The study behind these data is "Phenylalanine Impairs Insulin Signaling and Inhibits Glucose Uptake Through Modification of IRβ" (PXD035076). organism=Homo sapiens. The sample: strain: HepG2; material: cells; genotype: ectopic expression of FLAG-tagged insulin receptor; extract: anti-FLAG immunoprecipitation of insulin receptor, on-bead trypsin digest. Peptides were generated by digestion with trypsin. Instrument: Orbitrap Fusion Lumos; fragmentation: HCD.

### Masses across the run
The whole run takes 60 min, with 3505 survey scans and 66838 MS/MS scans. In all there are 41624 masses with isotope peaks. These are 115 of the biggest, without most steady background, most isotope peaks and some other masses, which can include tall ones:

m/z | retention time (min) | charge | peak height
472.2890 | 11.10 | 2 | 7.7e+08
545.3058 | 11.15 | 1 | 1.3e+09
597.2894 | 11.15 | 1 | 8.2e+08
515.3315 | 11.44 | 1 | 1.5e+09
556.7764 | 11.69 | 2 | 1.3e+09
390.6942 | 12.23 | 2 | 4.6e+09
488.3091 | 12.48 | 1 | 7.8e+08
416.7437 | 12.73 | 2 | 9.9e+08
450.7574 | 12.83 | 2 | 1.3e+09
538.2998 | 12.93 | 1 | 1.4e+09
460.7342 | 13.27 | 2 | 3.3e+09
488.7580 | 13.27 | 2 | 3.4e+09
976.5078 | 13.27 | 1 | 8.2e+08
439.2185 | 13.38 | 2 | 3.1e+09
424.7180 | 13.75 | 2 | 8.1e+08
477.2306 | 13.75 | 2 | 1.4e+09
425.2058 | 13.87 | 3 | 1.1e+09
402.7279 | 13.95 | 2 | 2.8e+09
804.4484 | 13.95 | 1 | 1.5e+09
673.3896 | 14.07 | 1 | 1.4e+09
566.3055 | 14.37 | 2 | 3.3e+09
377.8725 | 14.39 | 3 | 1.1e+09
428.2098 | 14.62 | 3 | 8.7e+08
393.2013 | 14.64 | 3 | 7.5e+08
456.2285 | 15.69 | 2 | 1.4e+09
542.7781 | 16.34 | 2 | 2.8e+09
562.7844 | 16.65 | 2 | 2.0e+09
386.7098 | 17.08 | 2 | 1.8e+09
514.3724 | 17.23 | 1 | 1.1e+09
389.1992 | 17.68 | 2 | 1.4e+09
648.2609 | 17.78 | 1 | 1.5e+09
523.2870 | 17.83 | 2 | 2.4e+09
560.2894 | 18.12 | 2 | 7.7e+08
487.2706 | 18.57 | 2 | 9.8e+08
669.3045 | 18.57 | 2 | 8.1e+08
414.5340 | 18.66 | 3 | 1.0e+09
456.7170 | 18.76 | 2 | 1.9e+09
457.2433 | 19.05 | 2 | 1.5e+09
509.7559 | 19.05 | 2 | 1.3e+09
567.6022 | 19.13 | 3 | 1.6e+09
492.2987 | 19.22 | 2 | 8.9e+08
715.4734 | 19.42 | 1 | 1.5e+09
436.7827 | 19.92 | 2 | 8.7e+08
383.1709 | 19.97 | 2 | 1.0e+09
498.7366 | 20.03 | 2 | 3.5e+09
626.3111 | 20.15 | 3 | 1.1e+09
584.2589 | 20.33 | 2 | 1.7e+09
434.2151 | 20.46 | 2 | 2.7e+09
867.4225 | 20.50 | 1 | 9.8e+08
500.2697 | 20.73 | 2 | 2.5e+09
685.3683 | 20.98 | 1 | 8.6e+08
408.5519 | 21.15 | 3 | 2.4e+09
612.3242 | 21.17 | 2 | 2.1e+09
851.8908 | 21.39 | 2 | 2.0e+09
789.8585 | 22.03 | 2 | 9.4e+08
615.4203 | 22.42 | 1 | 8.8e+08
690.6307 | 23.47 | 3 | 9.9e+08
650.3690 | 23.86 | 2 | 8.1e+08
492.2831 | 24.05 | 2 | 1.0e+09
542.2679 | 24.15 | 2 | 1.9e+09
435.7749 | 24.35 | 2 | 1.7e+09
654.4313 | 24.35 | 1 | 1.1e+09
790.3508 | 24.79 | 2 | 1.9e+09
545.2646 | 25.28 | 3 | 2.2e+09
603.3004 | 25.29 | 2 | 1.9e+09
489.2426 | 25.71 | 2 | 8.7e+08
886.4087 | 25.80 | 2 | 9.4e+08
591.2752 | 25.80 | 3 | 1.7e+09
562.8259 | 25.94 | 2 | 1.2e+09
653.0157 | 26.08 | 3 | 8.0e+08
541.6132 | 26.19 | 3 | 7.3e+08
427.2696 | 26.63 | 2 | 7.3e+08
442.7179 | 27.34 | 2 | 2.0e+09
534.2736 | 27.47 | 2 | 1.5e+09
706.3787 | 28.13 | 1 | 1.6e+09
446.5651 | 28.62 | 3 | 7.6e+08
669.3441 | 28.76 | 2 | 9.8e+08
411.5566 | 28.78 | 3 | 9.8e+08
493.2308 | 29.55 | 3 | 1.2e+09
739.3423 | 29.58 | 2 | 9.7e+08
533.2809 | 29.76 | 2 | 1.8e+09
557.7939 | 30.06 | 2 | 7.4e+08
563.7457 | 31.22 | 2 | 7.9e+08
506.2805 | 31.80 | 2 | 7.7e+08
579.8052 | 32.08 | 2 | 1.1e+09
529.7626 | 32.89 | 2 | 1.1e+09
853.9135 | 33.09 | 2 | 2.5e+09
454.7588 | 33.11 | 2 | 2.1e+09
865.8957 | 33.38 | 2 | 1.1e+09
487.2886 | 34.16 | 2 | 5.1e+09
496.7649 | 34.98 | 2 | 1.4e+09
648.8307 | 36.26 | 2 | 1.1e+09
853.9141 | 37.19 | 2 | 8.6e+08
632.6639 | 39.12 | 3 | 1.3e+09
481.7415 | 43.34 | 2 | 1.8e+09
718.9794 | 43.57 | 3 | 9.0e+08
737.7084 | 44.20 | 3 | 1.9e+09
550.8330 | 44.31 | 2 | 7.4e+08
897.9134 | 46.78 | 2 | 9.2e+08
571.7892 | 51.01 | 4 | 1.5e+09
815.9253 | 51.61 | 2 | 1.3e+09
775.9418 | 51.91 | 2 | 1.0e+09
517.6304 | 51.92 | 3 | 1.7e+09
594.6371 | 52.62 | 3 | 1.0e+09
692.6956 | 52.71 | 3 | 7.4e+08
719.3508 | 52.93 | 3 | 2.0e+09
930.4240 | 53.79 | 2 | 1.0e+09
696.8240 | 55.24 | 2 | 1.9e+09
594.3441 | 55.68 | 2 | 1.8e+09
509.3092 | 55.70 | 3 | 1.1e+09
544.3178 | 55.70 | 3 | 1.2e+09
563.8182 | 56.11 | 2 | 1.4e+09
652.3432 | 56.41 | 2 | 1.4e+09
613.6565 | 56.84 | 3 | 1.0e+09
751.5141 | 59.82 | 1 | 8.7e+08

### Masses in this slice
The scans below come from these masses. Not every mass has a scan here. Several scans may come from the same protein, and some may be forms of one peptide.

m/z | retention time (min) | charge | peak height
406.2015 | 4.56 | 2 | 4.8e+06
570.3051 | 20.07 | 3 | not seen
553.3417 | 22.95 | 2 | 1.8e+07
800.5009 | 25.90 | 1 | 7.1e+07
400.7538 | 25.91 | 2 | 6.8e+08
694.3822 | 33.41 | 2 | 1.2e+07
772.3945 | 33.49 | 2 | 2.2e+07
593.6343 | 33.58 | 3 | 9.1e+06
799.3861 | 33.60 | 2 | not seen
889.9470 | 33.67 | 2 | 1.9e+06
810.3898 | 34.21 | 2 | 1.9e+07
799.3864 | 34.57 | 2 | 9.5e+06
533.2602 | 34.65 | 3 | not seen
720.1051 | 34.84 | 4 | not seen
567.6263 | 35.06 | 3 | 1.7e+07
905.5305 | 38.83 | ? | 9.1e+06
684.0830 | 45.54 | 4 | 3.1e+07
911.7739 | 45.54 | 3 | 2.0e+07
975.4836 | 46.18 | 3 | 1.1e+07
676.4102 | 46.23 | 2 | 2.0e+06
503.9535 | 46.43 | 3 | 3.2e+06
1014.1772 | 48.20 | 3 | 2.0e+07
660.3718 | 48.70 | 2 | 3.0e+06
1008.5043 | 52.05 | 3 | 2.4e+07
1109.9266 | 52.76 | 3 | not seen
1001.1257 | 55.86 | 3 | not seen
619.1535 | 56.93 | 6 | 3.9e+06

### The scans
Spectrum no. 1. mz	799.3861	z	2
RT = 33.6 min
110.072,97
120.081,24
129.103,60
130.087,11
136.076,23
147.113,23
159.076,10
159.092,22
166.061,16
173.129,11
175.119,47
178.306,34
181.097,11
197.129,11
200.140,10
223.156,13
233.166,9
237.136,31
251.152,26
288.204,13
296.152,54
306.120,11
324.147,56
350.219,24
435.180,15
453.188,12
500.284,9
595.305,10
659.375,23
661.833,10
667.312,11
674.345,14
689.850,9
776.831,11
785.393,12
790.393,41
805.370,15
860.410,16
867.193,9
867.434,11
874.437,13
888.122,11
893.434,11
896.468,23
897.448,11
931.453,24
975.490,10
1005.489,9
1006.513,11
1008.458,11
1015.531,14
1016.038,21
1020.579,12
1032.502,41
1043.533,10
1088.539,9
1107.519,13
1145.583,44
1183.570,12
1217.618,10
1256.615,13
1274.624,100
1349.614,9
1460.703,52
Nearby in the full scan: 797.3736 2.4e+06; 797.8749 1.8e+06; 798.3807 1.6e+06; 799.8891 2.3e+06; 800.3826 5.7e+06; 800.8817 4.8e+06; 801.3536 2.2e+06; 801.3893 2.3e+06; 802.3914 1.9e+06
Sequences that fit:
- HWELTAE(+57.02)GEEIAR 0.65
- HWELTAEGE(+57.02)EIAR 0.05
- HWELTAEGEE(+57.02)IAR 0.05
Annotation (best match):
ion	m/z
Imm-H	110.072
Imm-W	159.092
y1	175.119
a2	296.152
b2	324.147
b3-H2O	435.180
b3	453.188
y6	674.345
y7	860.410
y8	931.453
y9	1032.502
y10	1145.583
y11-H2O	1256.615
y11	1274.624
y12	1460.703

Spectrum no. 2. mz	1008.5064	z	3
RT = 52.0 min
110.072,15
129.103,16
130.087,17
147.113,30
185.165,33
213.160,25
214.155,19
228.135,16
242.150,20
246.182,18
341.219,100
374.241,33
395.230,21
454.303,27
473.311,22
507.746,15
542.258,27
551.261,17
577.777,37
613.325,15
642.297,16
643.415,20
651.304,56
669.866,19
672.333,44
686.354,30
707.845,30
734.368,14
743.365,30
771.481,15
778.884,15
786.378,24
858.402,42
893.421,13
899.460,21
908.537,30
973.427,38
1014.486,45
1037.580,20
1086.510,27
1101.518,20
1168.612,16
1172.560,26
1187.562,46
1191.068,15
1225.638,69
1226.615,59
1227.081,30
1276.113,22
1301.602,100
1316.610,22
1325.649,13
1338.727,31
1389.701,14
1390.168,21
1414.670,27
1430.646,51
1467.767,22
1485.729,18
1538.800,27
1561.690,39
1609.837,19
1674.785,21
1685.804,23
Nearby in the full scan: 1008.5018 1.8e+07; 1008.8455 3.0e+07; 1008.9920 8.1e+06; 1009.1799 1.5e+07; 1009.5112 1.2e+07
Sequences that fit:
- RLEASDGGLDSAELAAELGMEHQAVVGAVK 0.99
Annotation:
ion	m/z
Imm-H	110.072
y1-H2O	129.103
y1-NH3	130.087
y1	147.113
internal-GGL	228.135
y2	246.182
y4	374.241
y5	473.311
b10 2+	507.746
b11-H2O 2+	542.258
b11 2+	551.261
b12-H2O 2+	577.777
y12 2+	613.325
b13-H2O 2+	642.297
y7	643.415
b13 2+	651.304
y13 2+	669.866
b6	672.333
b14 2+	707.845
b15-H2O 2+	734.368
b15 2+	743.365
y8	771.481
b16 2+	778.884
b8	786.378
b9	899.460
y9	908.537
b10	1014.486
y10	1037.580
b11	1101.518
y11	1168.612
b12	1172.560
b23 2+	1191.068
y12	1225.638
b25 2+	1276.113
b13	1301.602
b26 2+	1325.649
y13	1338.727
b14	1414.670
y14	1467.767
b15	1485.729
y15	1538.800
y16	1609.837
b17	1685.804

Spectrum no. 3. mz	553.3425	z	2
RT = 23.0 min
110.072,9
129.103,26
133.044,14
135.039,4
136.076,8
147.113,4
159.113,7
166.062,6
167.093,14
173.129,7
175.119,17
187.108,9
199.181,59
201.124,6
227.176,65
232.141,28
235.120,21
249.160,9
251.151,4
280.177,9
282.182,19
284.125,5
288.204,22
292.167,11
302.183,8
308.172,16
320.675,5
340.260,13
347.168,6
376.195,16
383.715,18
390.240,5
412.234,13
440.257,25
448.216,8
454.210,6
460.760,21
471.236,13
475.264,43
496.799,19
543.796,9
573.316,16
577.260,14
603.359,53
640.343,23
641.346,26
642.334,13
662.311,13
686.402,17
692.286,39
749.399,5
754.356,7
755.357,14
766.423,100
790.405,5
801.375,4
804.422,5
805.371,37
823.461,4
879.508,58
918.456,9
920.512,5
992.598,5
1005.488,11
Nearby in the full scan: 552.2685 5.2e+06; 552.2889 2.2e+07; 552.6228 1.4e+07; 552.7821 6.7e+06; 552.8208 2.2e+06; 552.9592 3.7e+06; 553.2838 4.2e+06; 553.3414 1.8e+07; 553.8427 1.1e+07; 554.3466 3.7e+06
Sequences that fit:
- LLIYKVSNR 0.99
Annotation:
ion	m/z
Imm-Y	136.076
internal-VS-CO	159.113
y1	175.119
internal-VS	187.108
a2	199.181
b2	227.176
internal-YK	292.167
y5 2+	302.183
b3	340.260
y3	376.195
y6 2+	383.715
internal-LIY	390.240
y7 2+	440.257
y4	475.264
y8 2+	496.799
y5	603.359
y6-NH3	749.399
y6	766.423
y7	879.508
y8	992.598

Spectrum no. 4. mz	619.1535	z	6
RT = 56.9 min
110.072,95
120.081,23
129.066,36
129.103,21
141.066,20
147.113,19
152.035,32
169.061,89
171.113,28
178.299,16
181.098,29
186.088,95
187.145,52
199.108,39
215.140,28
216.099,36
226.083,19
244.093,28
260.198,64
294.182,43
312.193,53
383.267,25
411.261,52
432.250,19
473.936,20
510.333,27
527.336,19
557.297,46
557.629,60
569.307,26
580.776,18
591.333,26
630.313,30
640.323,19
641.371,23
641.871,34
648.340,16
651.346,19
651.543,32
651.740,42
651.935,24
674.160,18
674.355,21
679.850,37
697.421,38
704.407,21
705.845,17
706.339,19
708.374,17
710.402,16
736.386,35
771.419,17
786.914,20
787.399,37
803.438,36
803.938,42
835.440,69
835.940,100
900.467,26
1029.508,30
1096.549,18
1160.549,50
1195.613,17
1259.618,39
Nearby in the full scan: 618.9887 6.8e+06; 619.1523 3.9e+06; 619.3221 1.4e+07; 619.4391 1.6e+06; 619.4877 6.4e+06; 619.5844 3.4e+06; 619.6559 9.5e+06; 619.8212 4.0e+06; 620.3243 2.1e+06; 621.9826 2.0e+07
Sequences that fit:
- NETLDATHLAEFHQIEGVVADHGLTLGHLM(+15.99)GVLR 0.60
Annotation:
ion	m/z
Imm-H	110.072
Imm-F	120.081
a2	216.099
b2-H2O	226.083
b2	244.093
y13 3+	473.936
y5-CH4SO	527.336
y5	591.333
y12 2+	641.871
y6	704.407
y13 2+	710.402
y15 2+	803.438
y15 2+ isotope	803.938

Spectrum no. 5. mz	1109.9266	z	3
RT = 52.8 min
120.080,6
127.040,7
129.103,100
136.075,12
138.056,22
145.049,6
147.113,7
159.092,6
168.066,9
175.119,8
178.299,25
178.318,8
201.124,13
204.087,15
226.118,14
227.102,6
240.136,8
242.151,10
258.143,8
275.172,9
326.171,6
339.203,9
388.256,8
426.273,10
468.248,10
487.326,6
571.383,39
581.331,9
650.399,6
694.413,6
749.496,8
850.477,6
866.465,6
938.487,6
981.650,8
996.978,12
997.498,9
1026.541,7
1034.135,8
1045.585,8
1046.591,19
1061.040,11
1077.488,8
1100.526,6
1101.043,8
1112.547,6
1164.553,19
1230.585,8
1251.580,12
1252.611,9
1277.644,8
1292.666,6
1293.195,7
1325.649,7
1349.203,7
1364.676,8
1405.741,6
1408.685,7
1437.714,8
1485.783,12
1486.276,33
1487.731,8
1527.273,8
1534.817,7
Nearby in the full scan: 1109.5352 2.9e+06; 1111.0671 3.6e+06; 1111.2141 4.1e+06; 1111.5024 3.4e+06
Sequences that fit:
- DIKPQLELIEDEEKLKETEPVEAYVIQK picked at isotope +1 0.60
- DIKPQ(+0.98)LELIEDEEKLKETEPVEAYVIQK 0.20
Annotation (best match):
ion	m/z
y1-H2O	129.103
Imm-Y	136.075
y1	147.113
a2	201.124
y2-NH3	258.143
y2	275.172
b3-H2O	339.203
y3	388.256
y4	487.326
b10-H2O 2+	581.331
y7	850.477
y9	1046.591
y12	1405.741
y25 2+	1485.783
y25 2+ isotope	1486.276

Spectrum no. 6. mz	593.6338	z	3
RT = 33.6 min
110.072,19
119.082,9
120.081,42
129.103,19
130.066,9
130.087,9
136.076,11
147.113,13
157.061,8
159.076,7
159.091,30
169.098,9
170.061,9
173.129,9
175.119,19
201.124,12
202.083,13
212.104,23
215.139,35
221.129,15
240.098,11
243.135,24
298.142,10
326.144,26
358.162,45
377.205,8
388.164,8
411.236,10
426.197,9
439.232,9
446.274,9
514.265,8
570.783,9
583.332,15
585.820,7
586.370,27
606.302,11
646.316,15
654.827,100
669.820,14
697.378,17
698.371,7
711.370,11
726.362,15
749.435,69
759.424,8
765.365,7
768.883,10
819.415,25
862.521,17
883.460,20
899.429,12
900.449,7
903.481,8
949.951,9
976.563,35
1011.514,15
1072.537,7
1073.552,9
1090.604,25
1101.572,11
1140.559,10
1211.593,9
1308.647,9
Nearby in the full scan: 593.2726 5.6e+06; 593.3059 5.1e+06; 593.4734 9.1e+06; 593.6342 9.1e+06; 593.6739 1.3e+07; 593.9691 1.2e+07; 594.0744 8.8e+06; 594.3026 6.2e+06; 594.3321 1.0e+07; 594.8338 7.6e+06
Sequences that fit:
- LEDLPAEQWNHATVR 0.99
Annotation:
ion	m/z
Imm-H	110.072
Imm-W	159.091
internal-PA	169.098
internal-TV-CO	173.129
y1	175.119
internal-TV	201.124
a2	215.139
b2	243.135
internal-PAE	298.142
b3	358.162
internal-PAEQ	426.197
y4	446.274
y9 2+	570.783
y5	583.332
y10 2+	606.302
y11-NH3 2+	646.316
y11 2+	654.827
y6	697.378
y12 2+	711.370
y13 2+	768.883
y7	883.460
y8	1011.514
y9	1140.559
y10	1211.593
y11	1308.647

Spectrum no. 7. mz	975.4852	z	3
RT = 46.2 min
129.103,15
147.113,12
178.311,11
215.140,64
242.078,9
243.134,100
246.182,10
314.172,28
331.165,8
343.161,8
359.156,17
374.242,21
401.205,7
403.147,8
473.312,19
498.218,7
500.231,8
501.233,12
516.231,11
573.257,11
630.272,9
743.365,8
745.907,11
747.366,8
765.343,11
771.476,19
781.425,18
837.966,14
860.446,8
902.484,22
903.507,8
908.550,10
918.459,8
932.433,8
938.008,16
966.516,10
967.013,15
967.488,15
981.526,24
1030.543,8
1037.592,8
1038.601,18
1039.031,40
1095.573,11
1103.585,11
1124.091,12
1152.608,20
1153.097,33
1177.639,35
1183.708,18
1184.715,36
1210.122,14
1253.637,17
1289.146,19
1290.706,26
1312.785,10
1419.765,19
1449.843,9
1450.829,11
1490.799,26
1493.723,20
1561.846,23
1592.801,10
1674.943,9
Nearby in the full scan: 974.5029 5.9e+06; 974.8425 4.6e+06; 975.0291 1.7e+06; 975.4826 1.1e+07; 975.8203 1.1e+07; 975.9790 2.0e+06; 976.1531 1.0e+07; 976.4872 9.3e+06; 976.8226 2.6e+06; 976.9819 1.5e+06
Sequences that fit: unassigned

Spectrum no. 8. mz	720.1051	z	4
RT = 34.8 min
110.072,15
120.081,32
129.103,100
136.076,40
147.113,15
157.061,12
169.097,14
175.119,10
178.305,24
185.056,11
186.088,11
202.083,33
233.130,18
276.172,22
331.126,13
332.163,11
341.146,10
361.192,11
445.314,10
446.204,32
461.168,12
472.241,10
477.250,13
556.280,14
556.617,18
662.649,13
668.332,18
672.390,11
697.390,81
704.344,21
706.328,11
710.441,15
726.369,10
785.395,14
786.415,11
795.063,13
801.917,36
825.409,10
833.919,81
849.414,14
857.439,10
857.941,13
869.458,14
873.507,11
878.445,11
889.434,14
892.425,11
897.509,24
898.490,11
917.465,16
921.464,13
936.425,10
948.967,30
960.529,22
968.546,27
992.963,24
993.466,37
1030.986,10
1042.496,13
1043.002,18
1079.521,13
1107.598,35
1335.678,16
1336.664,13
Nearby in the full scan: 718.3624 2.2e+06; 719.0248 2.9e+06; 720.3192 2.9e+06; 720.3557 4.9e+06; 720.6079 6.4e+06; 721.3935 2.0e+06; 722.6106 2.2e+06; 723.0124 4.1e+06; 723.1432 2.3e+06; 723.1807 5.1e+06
Sequences that fit:
- FKPAYNPYTEPSM(+15.99)EVFSYHQGLKK 0.90
Annotation:
ion	m/z
Imm-H	110.072
Imm-F	120.081
y1-H2O	129.103
Imm-Y	136.076
y1	147.113
b2	276.172
internal-PAY	332.163
b6 2+	361.192
y4	445.314
internal-PAYN	446.204
internal-EPSM(+15.99)	461.168
y14 3+	556.280
y14 3+ isotope	556.617
b6-NH3	704.344
y6	710.441
y13 2+	785.395
y14-CH4SO 2+	801.917
y14-NH3 2+	825.409
y14 2+	833.919
y7	873.507
y15-H2O 2+	889.434
y16 2+	948.967
y8	960.529
y9	1107.598

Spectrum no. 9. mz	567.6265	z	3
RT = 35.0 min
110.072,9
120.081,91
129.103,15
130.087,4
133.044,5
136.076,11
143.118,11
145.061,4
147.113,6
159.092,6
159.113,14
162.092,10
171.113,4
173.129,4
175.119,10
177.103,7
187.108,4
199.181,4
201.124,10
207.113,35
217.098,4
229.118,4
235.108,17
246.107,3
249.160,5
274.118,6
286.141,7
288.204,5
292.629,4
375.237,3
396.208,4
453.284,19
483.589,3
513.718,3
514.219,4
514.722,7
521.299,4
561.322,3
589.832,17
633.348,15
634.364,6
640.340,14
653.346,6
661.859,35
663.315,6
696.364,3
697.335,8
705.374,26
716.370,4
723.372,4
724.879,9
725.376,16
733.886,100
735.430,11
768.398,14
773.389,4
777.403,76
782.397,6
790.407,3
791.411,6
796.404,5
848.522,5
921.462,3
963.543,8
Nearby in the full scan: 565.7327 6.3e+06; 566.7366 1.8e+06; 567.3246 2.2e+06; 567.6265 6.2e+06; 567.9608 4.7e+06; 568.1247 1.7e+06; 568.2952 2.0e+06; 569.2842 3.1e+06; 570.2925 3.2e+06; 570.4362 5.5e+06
Sequences that fit:
- FSGSGAGTD(+57.02)FTLKISR 0.20
- FSGSGAGTDFTLK(+57.02)ISR 0.20
Annotation (best match):
ion	m/z
Imm-F	120.081
internal-SG	145.061
internal-IS-CO	173.129
y1	175.119
internal-IS	201.124
a2	207.113
b2-H2O	217.098
b2	235.108
b3-H2O	274.118
y3	375.237
y11 2+	633.348
y12-NH3 2+	653.346
y12 2+	661.859
y13-H2O 2+	696.364
y13 2+	705.374
y14-H2O 2+	724.879
y14-NH3 2+	725.376
y14 2+	733.886
y15-H2O 2+	768.398
y15 2+	777.403

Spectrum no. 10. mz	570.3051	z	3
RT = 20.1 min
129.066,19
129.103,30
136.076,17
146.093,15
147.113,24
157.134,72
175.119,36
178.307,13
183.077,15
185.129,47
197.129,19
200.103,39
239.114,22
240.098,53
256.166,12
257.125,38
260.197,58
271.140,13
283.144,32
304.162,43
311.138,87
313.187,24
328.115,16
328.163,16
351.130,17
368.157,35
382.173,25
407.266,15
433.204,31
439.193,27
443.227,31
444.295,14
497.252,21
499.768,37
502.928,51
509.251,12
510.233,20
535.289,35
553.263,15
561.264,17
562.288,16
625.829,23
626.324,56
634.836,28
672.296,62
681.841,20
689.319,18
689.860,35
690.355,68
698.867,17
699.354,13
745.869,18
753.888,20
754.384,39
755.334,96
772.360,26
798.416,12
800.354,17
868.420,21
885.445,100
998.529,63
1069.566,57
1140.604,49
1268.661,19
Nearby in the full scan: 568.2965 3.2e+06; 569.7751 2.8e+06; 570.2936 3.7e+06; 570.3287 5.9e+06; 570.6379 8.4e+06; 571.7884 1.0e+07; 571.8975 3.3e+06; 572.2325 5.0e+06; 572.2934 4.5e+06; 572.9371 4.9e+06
Sequences that fit: unknown

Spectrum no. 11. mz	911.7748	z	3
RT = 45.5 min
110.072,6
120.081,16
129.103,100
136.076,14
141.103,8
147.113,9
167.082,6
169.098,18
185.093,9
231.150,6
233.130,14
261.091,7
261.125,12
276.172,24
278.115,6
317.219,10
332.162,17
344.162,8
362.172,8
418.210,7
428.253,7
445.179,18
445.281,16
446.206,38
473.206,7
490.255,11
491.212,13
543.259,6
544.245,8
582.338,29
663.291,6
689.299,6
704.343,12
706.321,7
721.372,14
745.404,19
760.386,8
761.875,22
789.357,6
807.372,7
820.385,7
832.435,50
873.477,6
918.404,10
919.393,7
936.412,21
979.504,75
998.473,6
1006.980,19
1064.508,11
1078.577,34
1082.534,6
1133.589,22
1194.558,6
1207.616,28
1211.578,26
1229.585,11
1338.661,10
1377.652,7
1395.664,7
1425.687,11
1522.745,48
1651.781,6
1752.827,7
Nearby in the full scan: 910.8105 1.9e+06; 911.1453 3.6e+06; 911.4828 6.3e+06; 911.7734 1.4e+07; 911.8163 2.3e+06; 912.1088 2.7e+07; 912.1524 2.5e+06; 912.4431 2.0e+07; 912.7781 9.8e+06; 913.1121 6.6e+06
Against scan 8, the neutral mass is about 144.09 Da lighter. Shared peaks include scan 8's b2 and y1. Moved by the same mass, divided by the ion's charge: that scan's y14 2+ to 761.875 (y13 2+ here).
Sequences that fit:
- FKPAYNPYTEPSMEVFSYHQGLK 0.99
Annotation:
ion	m/z
Imm-H	110.072
Imm-F	120.081
y1-H2O	129.103
Imm-Y	136.076
internal-PA-CO	141.103
y1	147.113
internal-PS-H2O	167.082
internal-PA	169.098
internal-PS	185.093
internal-PY-CO	233.130
internal-ME	261.091
internal-PY	261.125
b2	276.172
internal-YN	278.115
y3	317.219
internal-PAY	332.162
internal-PYT-H2O	344.162
internal-PYT	362.172
y4-NH3	428.253
internal-EPSM	445.179
y4	445.281
internal-PAYN	446.206
y8 2+	490.255
internal-PYTE	491.212
internal-PAYNP	543.259
internal-PSMEV	544.245
y5	582.338
b6-NH3	704.343
internal-PAYNPY	706.321
b6	721.372
y6	745.404
y13 2+	761.875
y7	832.435
y8	979.504
y17-NH3 2+	998.473
y17 2+	1006.980
y9	1078.577
b9	1082.534
b10-NH3	1194.558
y10	1207.616
b10	1211.578
y21 2+	1229.585
y11	1338.661
b12-H2O	1377.652
b12	1395.664
y12	1425.687
y13	1522.745
y14	1651.781
y15	1752.827

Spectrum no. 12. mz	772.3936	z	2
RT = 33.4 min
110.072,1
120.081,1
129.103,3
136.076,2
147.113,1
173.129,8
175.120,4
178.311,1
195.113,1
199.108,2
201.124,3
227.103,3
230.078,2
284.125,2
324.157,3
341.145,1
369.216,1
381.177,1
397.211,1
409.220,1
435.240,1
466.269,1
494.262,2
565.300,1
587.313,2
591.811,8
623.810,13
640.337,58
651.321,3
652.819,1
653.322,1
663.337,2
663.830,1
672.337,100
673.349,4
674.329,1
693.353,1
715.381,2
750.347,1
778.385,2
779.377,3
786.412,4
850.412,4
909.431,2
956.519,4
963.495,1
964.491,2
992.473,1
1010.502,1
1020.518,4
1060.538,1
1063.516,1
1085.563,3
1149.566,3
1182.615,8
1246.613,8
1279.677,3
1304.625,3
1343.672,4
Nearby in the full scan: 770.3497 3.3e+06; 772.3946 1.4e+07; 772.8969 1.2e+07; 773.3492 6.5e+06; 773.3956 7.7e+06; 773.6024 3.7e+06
Sequences that fit:
- SIPPEGLAQSELM(+15.99)R 0.99
Annotation:
ion	m/z
a2	173.129
y1	175.120
internal-PP	195.113
internal-PE-CO	199.108
b2	201.124
internal-PE	227.103
internal-PEG	284.125
internal-PPE	324.157
internal-PPEG	381.177
internal-PEGL	397.211
y3	435.240
internal-PPEGL	494.262
internal-PPEGLA	565.300
y5-CH4SO	587.313
y11-CH4SO 2+	591.811
y11 2+	623.810
y12-CH4SO 2+	640.337
y5	651.321
y12-H2O 2+	663.337
y12-NH3 2+	663.830
y12 2+	672.337
y6	779.377
y7-CH4SO	786.412
y7	850.412
y9-CH4SO	956.519
y8	963.495
y9	1020.518
y10-CH4SO	1085.563
y10	1149.566
y11-CH4SO	1182.615
y11	1246.613
y12-CH4SO	1279.677
y12	1343.672

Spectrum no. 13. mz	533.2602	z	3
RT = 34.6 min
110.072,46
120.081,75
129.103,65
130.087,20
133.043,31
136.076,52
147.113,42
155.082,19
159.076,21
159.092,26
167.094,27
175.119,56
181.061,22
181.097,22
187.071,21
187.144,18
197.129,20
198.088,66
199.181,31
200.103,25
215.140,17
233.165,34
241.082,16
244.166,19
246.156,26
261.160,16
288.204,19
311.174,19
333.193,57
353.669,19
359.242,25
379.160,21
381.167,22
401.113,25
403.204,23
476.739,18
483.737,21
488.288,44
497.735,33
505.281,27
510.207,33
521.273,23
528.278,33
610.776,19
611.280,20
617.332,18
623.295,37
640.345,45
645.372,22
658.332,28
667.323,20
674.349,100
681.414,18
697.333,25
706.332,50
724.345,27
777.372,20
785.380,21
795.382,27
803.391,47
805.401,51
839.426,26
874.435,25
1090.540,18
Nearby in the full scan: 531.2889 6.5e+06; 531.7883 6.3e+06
Sequences that fit:
- H(+57.02)WELTAEGEEIAR 0.55
- (+57.02)-HWELTAEGEEIAR 0.15
Annotation (best match):
ion	m/z
Imm-H	110.072
Imm-W	159.092
a1	167.094
y1	175.119
y2	246.156
b5-H2O 2+	353.669
y3	359.242
b2	381.167
y4	488.288
b3	510.207
y5	617.332
b4	623.295
y6	674.349
b5-H2O	706.332
b5	724.345
b6-H2O	777.372
y7-H2O	785.380
b6	795.382
y7	803.391
y8	874.435

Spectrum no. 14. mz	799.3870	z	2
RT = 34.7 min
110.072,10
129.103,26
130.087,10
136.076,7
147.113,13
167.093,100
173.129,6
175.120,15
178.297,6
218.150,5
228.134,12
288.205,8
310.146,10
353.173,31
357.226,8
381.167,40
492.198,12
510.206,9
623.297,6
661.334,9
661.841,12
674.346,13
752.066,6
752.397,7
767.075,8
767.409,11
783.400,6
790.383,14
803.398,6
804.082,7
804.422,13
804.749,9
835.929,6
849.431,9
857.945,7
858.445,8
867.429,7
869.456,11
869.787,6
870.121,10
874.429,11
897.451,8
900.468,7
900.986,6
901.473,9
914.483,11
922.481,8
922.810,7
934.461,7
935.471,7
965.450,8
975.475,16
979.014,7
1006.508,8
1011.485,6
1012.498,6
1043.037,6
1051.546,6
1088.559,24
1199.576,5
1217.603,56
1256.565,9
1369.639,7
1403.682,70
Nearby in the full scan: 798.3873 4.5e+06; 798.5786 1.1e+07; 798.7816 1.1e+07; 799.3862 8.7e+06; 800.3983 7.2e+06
Sequences that fit:
- H(+57.02)WELTAEGEEIAR 0.80
- (+57.02)-HWELTAEGEEIAR 0.10
Annotation (best match):
ion	m/z
Imm-H	110.072
a1	167.093
y1	175.120
a2	353.173
b2	381.167
b3-H2O	492.198
b3	510.206
b4	623.297
y6	674.346
precursor-H2O 2+	790.383
y7	803.398
y8	874.429
y9	975.475
y10	1088.559
y11	1217.603
y12	1403.682

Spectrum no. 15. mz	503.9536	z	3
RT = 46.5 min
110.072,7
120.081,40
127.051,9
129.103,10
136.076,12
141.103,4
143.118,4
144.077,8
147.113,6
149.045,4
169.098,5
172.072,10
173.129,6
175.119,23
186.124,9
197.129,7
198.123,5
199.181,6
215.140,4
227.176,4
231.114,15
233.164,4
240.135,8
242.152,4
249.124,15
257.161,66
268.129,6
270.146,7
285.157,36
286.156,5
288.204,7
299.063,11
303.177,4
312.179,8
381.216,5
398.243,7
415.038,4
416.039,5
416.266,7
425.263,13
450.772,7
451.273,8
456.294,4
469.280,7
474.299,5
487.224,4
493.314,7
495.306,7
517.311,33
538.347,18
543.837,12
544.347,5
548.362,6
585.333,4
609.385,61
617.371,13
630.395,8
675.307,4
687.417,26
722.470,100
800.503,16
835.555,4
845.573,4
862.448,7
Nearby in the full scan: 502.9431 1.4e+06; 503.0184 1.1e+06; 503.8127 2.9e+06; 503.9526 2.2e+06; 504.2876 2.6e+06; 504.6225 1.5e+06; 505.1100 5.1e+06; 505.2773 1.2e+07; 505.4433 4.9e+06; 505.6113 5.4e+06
Sequences that fit:
- EFFTK(+57.02)LGITQLR 0.90
Annotation:
ion	m/z
Imm-F	120.081
y1	175.119
a2	249.124
y2	288.204
y3	416.266
y8 2+	493.314
y4	517.311
y9 2+	543.837
y10 2+	617.371
y5	630.395
y6	687.417
y7	800.503
b7-H2O	862.448

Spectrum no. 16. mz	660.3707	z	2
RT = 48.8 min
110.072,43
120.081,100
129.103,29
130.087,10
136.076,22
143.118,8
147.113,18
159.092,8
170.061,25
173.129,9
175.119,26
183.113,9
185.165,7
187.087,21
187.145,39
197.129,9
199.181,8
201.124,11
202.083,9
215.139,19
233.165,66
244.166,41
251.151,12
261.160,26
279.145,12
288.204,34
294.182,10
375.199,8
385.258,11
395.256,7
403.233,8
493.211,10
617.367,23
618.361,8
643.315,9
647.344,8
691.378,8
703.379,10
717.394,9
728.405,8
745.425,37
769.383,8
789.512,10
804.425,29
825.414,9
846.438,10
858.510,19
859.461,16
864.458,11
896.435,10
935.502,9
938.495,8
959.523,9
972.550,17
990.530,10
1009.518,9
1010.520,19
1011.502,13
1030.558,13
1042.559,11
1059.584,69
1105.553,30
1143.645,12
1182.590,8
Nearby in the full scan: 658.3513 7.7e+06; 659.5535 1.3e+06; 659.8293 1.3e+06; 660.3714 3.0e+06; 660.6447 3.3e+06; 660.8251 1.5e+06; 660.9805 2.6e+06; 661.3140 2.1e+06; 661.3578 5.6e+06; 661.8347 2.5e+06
Sequences that fit:
- FLSNLQTLDLR 0.99
Annotation:
ion	m/z
Imm-F	120.081
internal-LS-CO	173.129
y1	175.119
internal-LS-H2O	183.113
internal-TL-CO	187.145
internal-TL-H2O	197.129
internal-LS	201.124
internal-SN	202.083
internal-TL	215.139
a2	233.165
b2	261.160
y2	288.204
y3	403.233
y5	617.367
b6	703.379
y6	745.425
b7	804.425
y7	858.510
y8	972.550
y9-NH3	1042.559
y9	1059.584

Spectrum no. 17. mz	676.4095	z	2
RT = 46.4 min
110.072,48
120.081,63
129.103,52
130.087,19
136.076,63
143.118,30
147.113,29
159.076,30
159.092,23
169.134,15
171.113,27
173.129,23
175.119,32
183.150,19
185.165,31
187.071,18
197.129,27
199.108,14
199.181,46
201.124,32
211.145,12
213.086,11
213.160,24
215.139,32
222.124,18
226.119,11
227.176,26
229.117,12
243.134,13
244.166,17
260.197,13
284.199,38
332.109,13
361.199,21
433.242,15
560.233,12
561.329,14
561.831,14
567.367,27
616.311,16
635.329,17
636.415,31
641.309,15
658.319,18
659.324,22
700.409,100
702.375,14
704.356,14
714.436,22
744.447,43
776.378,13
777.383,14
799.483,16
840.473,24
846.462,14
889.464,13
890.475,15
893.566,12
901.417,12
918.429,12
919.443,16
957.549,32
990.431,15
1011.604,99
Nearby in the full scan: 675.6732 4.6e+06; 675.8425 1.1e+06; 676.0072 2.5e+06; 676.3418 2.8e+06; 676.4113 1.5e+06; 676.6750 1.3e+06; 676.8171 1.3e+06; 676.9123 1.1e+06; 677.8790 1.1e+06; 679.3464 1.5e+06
Sequences that fit:
- VLQPTVFPVVPR 0.55
Annotation:
ion	m/z
Imm-F	120.081
y1	175.119
a2	185.165
b2	213.160
y10-H2O 2+	561.329
y10-NH3 2+	561.831
y5	567.367
y6	714.436
y9	1011.604

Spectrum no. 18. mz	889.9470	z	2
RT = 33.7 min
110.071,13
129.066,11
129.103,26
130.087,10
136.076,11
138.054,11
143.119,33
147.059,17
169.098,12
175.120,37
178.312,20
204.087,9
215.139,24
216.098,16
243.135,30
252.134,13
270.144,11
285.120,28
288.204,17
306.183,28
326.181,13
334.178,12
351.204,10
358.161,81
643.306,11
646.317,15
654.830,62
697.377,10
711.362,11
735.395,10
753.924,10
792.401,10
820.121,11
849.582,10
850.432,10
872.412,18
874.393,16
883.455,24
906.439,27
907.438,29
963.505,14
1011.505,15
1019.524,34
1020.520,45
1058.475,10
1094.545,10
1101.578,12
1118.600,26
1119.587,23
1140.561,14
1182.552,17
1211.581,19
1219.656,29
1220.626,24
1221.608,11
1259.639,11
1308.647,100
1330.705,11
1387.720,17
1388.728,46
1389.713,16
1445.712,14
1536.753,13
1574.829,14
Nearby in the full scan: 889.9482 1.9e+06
The same neutral mass as scan 6, in a different charge state and at about the same time. Recurring here: scan 6's y6, y7, y8, y9, y10, y11, y11 2+ and y12 2+.
Sequences that fit:
- LEDLPAEQWNHATVR 0.99
Annotation:
ion	m/z
Imm-H	110.071
y1	175.120
a2	215.139
b2	243.135
b3	358.161
y11-NH3 2+	646.317
y11 2+	654.830
y6	697.377
y12 2+	711.362
y7	883.455
y8	1011.505
y9	1140.561
y10	1211.581
y11	1308.647
y13	1536.753

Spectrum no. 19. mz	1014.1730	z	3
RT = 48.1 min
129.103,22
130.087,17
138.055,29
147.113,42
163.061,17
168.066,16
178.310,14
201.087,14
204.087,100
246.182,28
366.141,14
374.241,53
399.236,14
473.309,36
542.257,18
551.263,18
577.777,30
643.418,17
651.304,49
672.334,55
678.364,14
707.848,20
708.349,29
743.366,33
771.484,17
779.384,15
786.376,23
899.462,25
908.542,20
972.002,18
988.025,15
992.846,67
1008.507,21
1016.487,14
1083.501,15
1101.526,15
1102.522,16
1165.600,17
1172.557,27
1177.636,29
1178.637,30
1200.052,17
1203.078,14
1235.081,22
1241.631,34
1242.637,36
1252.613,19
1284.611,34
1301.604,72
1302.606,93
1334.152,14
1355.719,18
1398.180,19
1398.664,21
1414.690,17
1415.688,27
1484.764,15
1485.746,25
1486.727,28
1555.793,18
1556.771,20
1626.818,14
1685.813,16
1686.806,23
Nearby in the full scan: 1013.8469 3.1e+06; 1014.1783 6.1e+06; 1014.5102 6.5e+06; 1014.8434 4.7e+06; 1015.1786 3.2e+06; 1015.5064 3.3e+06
Sequences that fit: no reliable match

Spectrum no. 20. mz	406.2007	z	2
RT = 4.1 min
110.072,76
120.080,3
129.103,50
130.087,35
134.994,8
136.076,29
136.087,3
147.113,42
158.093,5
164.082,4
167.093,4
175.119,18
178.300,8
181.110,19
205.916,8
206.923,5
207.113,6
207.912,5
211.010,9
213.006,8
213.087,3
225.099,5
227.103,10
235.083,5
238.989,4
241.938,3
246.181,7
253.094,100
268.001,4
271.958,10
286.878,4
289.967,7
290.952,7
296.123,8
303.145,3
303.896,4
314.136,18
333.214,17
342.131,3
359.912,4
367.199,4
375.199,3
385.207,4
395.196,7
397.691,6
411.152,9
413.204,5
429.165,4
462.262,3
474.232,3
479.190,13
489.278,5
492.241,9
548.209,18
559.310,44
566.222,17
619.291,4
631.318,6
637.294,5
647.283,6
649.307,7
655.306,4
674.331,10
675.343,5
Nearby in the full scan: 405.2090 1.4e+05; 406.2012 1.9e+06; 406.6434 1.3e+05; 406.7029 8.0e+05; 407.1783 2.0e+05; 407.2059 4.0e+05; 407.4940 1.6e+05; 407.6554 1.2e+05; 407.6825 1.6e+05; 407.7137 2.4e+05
Sequences that fit:
- DPTHDVK 0.85
Annotation:
ion	m/z
Imm-H	110.072
y1-H2O	129.103
y1-NH3	130.087
y1	147.113
b2	213.087
y2	246.181
b3-H2O	296.123
b3	314.136
precursor-NH3 2+	397.691
b5-H2O	548.209
b5	566.222
b6-H2O	647.283

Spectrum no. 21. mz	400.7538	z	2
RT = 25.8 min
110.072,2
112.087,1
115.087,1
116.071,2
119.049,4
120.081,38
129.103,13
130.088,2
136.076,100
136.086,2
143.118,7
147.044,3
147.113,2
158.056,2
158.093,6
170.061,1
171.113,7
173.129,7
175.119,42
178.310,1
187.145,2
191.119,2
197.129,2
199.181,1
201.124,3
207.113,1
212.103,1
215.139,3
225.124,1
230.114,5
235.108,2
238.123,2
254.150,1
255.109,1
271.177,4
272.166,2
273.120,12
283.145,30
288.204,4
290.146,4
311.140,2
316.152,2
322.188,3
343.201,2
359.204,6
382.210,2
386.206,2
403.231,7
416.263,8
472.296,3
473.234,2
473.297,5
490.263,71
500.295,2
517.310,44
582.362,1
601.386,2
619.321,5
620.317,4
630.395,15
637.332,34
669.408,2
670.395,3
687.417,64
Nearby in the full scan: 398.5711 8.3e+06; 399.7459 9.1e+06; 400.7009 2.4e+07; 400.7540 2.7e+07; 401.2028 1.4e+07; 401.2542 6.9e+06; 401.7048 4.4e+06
Against scan 15, this peptide measures about 709.35 Da lighter. The peaks in common include that scan's y1, y2, y3, y4, y5 and y6.
Sequences that fit:
- LGITQLR 0.99
Annotation:
ion	m/z
Imm-R-NH3	112.087
a2	143.118
y1-NH3	158.093
b2	171.113
y1	175.119
y2-NH3	271.177
y2	288.204
y3	416.263
y4	517.310
y5	630.395
y6-H2O	669.408
y6-NH3	670.395
y6	687.417

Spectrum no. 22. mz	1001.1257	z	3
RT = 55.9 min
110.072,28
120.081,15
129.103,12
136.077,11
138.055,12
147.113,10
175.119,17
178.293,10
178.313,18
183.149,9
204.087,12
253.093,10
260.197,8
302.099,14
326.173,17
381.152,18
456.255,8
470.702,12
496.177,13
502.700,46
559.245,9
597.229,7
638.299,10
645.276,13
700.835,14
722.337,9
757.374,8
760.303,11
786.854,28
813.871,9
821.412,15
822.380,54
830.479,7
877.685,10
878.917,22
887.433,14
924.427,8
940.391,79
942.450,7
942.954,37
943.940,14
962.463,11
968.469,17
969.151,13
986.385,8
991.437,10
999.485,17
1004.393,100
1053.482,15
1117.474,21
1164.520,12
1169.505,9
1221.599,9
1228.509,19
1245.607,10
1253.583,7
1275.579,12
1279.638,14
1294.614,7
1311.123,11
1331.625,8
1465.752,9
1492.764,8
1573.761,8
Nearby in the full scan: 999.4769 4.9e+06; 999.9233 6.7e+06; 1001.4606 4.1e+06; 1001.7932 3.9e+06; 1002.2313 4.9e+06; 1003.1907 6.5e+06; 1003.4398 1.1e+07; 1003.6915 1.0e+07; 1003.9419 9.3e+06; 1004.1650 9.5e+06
Sequences that fit:
- DQHDTFFLRDPAEALQLPM(+15.99)DY(+79.97)VQR 0.98
Annotation:
ion	m/z
Imm-H	110.072
Imm-F	120.081
Imm-Y	136.077
y1	175.119
internal-HD	253.093
b3	381.152
y7-CH4SO 2+	470.702
b4	496.177
y7 2+	502.700
y8 2+	559.245
b5	597.229
b10 2+	638.299
y4	645.276
b12 2+	722.337
y5	760.303
b13 2+	786.854
b14-NH3 2+	813.871
b14 2+	822.380
b15 2+	878.917
y7-CH4SO	940.391
b16 2+	942.954
precursor-H3PO4 3+	968.469
y7-H2O	986.385
b17 2+	999.485
y7	1004.393
y8-CH4SO	1053.482
y8	1117.474
y20-CH4SO 2+	1221.599
y9-NH3	1228.509
y20 2+	1253.583
b10	1275.579
y10-CH4SO	1294.614
y21 2+	1311.123

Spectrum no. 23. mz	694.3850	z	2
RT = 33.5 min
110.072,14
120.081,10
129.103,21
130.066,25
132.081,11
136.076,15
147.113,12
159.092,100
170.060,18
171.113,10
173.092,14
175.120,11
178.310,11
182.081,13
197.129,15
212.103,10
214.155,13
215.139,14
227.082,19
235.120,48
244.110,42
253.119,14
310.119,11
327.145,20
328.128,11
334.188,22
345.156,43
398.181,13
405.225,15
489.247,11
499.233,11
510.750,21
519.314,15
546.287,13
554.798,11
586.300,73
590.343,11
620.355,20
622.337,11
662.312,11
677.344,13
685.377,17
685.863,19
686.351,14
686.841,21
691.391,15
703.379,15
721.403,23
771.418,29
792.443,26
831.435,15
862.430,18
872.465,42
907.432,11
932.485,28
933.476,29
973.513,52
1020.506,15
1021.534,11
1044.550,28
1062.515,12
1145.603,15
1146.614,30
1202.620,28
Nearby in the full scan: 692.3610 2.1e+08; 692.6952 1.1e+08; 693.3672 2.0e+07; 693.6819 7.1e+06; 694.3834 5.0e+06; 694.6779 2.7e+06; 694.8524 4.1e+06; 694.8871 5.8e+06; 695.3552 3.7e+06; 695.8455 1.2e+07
Sequences that fit:
- QLTLTQEALQSR 0.90
Annotation:
ion	m/z
y1	175.120
a2	214.155
precursor-NH3 2+	685.863
y6-NH3	686.351
y6	703.379
y7	831.435
y8	932.485
y10	1146.614

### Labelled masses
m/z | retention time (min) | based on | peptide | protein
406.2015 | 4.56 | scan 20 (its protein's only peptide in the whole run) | DPTHDVK | CKAP2 (rests on one peptide)
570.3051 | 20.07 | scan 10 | no label | -
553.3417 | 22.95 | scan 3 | LLIYKVSNR | IGKV2D-24
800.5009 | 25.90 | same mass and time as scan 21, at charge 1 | LGITQLR | FARSA
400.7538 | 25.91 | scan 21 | LGITQLR | FARSA
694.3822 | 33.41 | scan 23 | QLTLTQEALQSR | GOLGA3
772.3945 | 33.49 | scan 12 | SIPPEGLAQSELM(+15.99)R | FARSA
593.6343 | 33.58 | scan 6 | LEDLPAEQWNHATVR | SATB2
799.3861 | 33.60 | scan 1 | HWELTAE(+57.02)GEEIAR (uncertain) | FARSA, if the peptide is right
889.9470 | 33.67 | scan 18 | LEDLPAEQWNHATVR | SATB2
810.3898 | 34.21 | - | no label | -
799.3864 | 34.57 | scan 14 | H(+57.02)WELTAEGEEIAR (site uncertain) | FARSA
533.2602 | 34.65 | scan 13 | H(+57.02)WELTAEGEEIAR (uncertain) | FARSA, if the peptide is right
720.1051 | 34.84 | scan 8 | FKPAYNPYTEPSM(+15.99)EVFSYHQGLKK | FARSA
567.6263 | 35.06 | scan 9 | FSGSGAGTD(+57.02)FTLKISR (only a guess) | IGKV2D-24 (or a close relative), if the peptide is right
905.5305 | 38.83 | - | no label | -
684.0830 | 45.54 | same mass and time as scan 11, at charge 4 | FKPAYNPYTEPSMEVFSYHQGLK | FARSA
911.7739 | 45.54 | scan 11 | FKPAYNPYTEPSMEVFSYHQGLK | FARSA
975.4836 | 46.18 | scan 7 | no label | -
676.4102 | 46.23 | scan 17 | VLQPTVFPVVPR (uncertain) | ACSL1, if the peptide is right
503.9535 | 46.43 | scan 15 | EFFTK(+57.02)LGITQLR | FARSA
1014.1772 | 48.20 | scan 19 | no label | -
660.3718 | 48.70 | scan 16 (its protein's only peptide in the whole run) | FLSNLQTLDLR | LRIG2 (rests on one peptide)
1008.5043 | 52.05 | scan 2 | RLEASDGGLDSAELAAELGMEHQAVVGAVK | FARSA
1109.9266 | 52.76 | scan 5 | DIKPQLELIEDEEKLKETEPVEAYVIQK picked at isotope +1 (uncertain) | MAP1B
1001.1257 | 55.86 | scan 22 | DQHDTFFLRDPAEALQLPM(+15.99)DY(+79.97)VQR | FARSA
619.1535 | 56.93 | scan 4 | NETLDATHLAEFHQIEGVVADHGLTLGHLM(+15.99)GVLR (uncertain) | FARSA, if the peptide is right

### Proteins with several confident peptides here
- Scans 2, 8, 11, 12, 14, 15, 21 and 22: 8 peptides of Phenylalanine--tRNA ligase alpha subunit (FARSA, Q9Y285). These scans cover residues 13-42, 60-72, 83-96, 272-295 and 393-428 of its 508 residues. Scans 1, 4 and 13 may belong here too.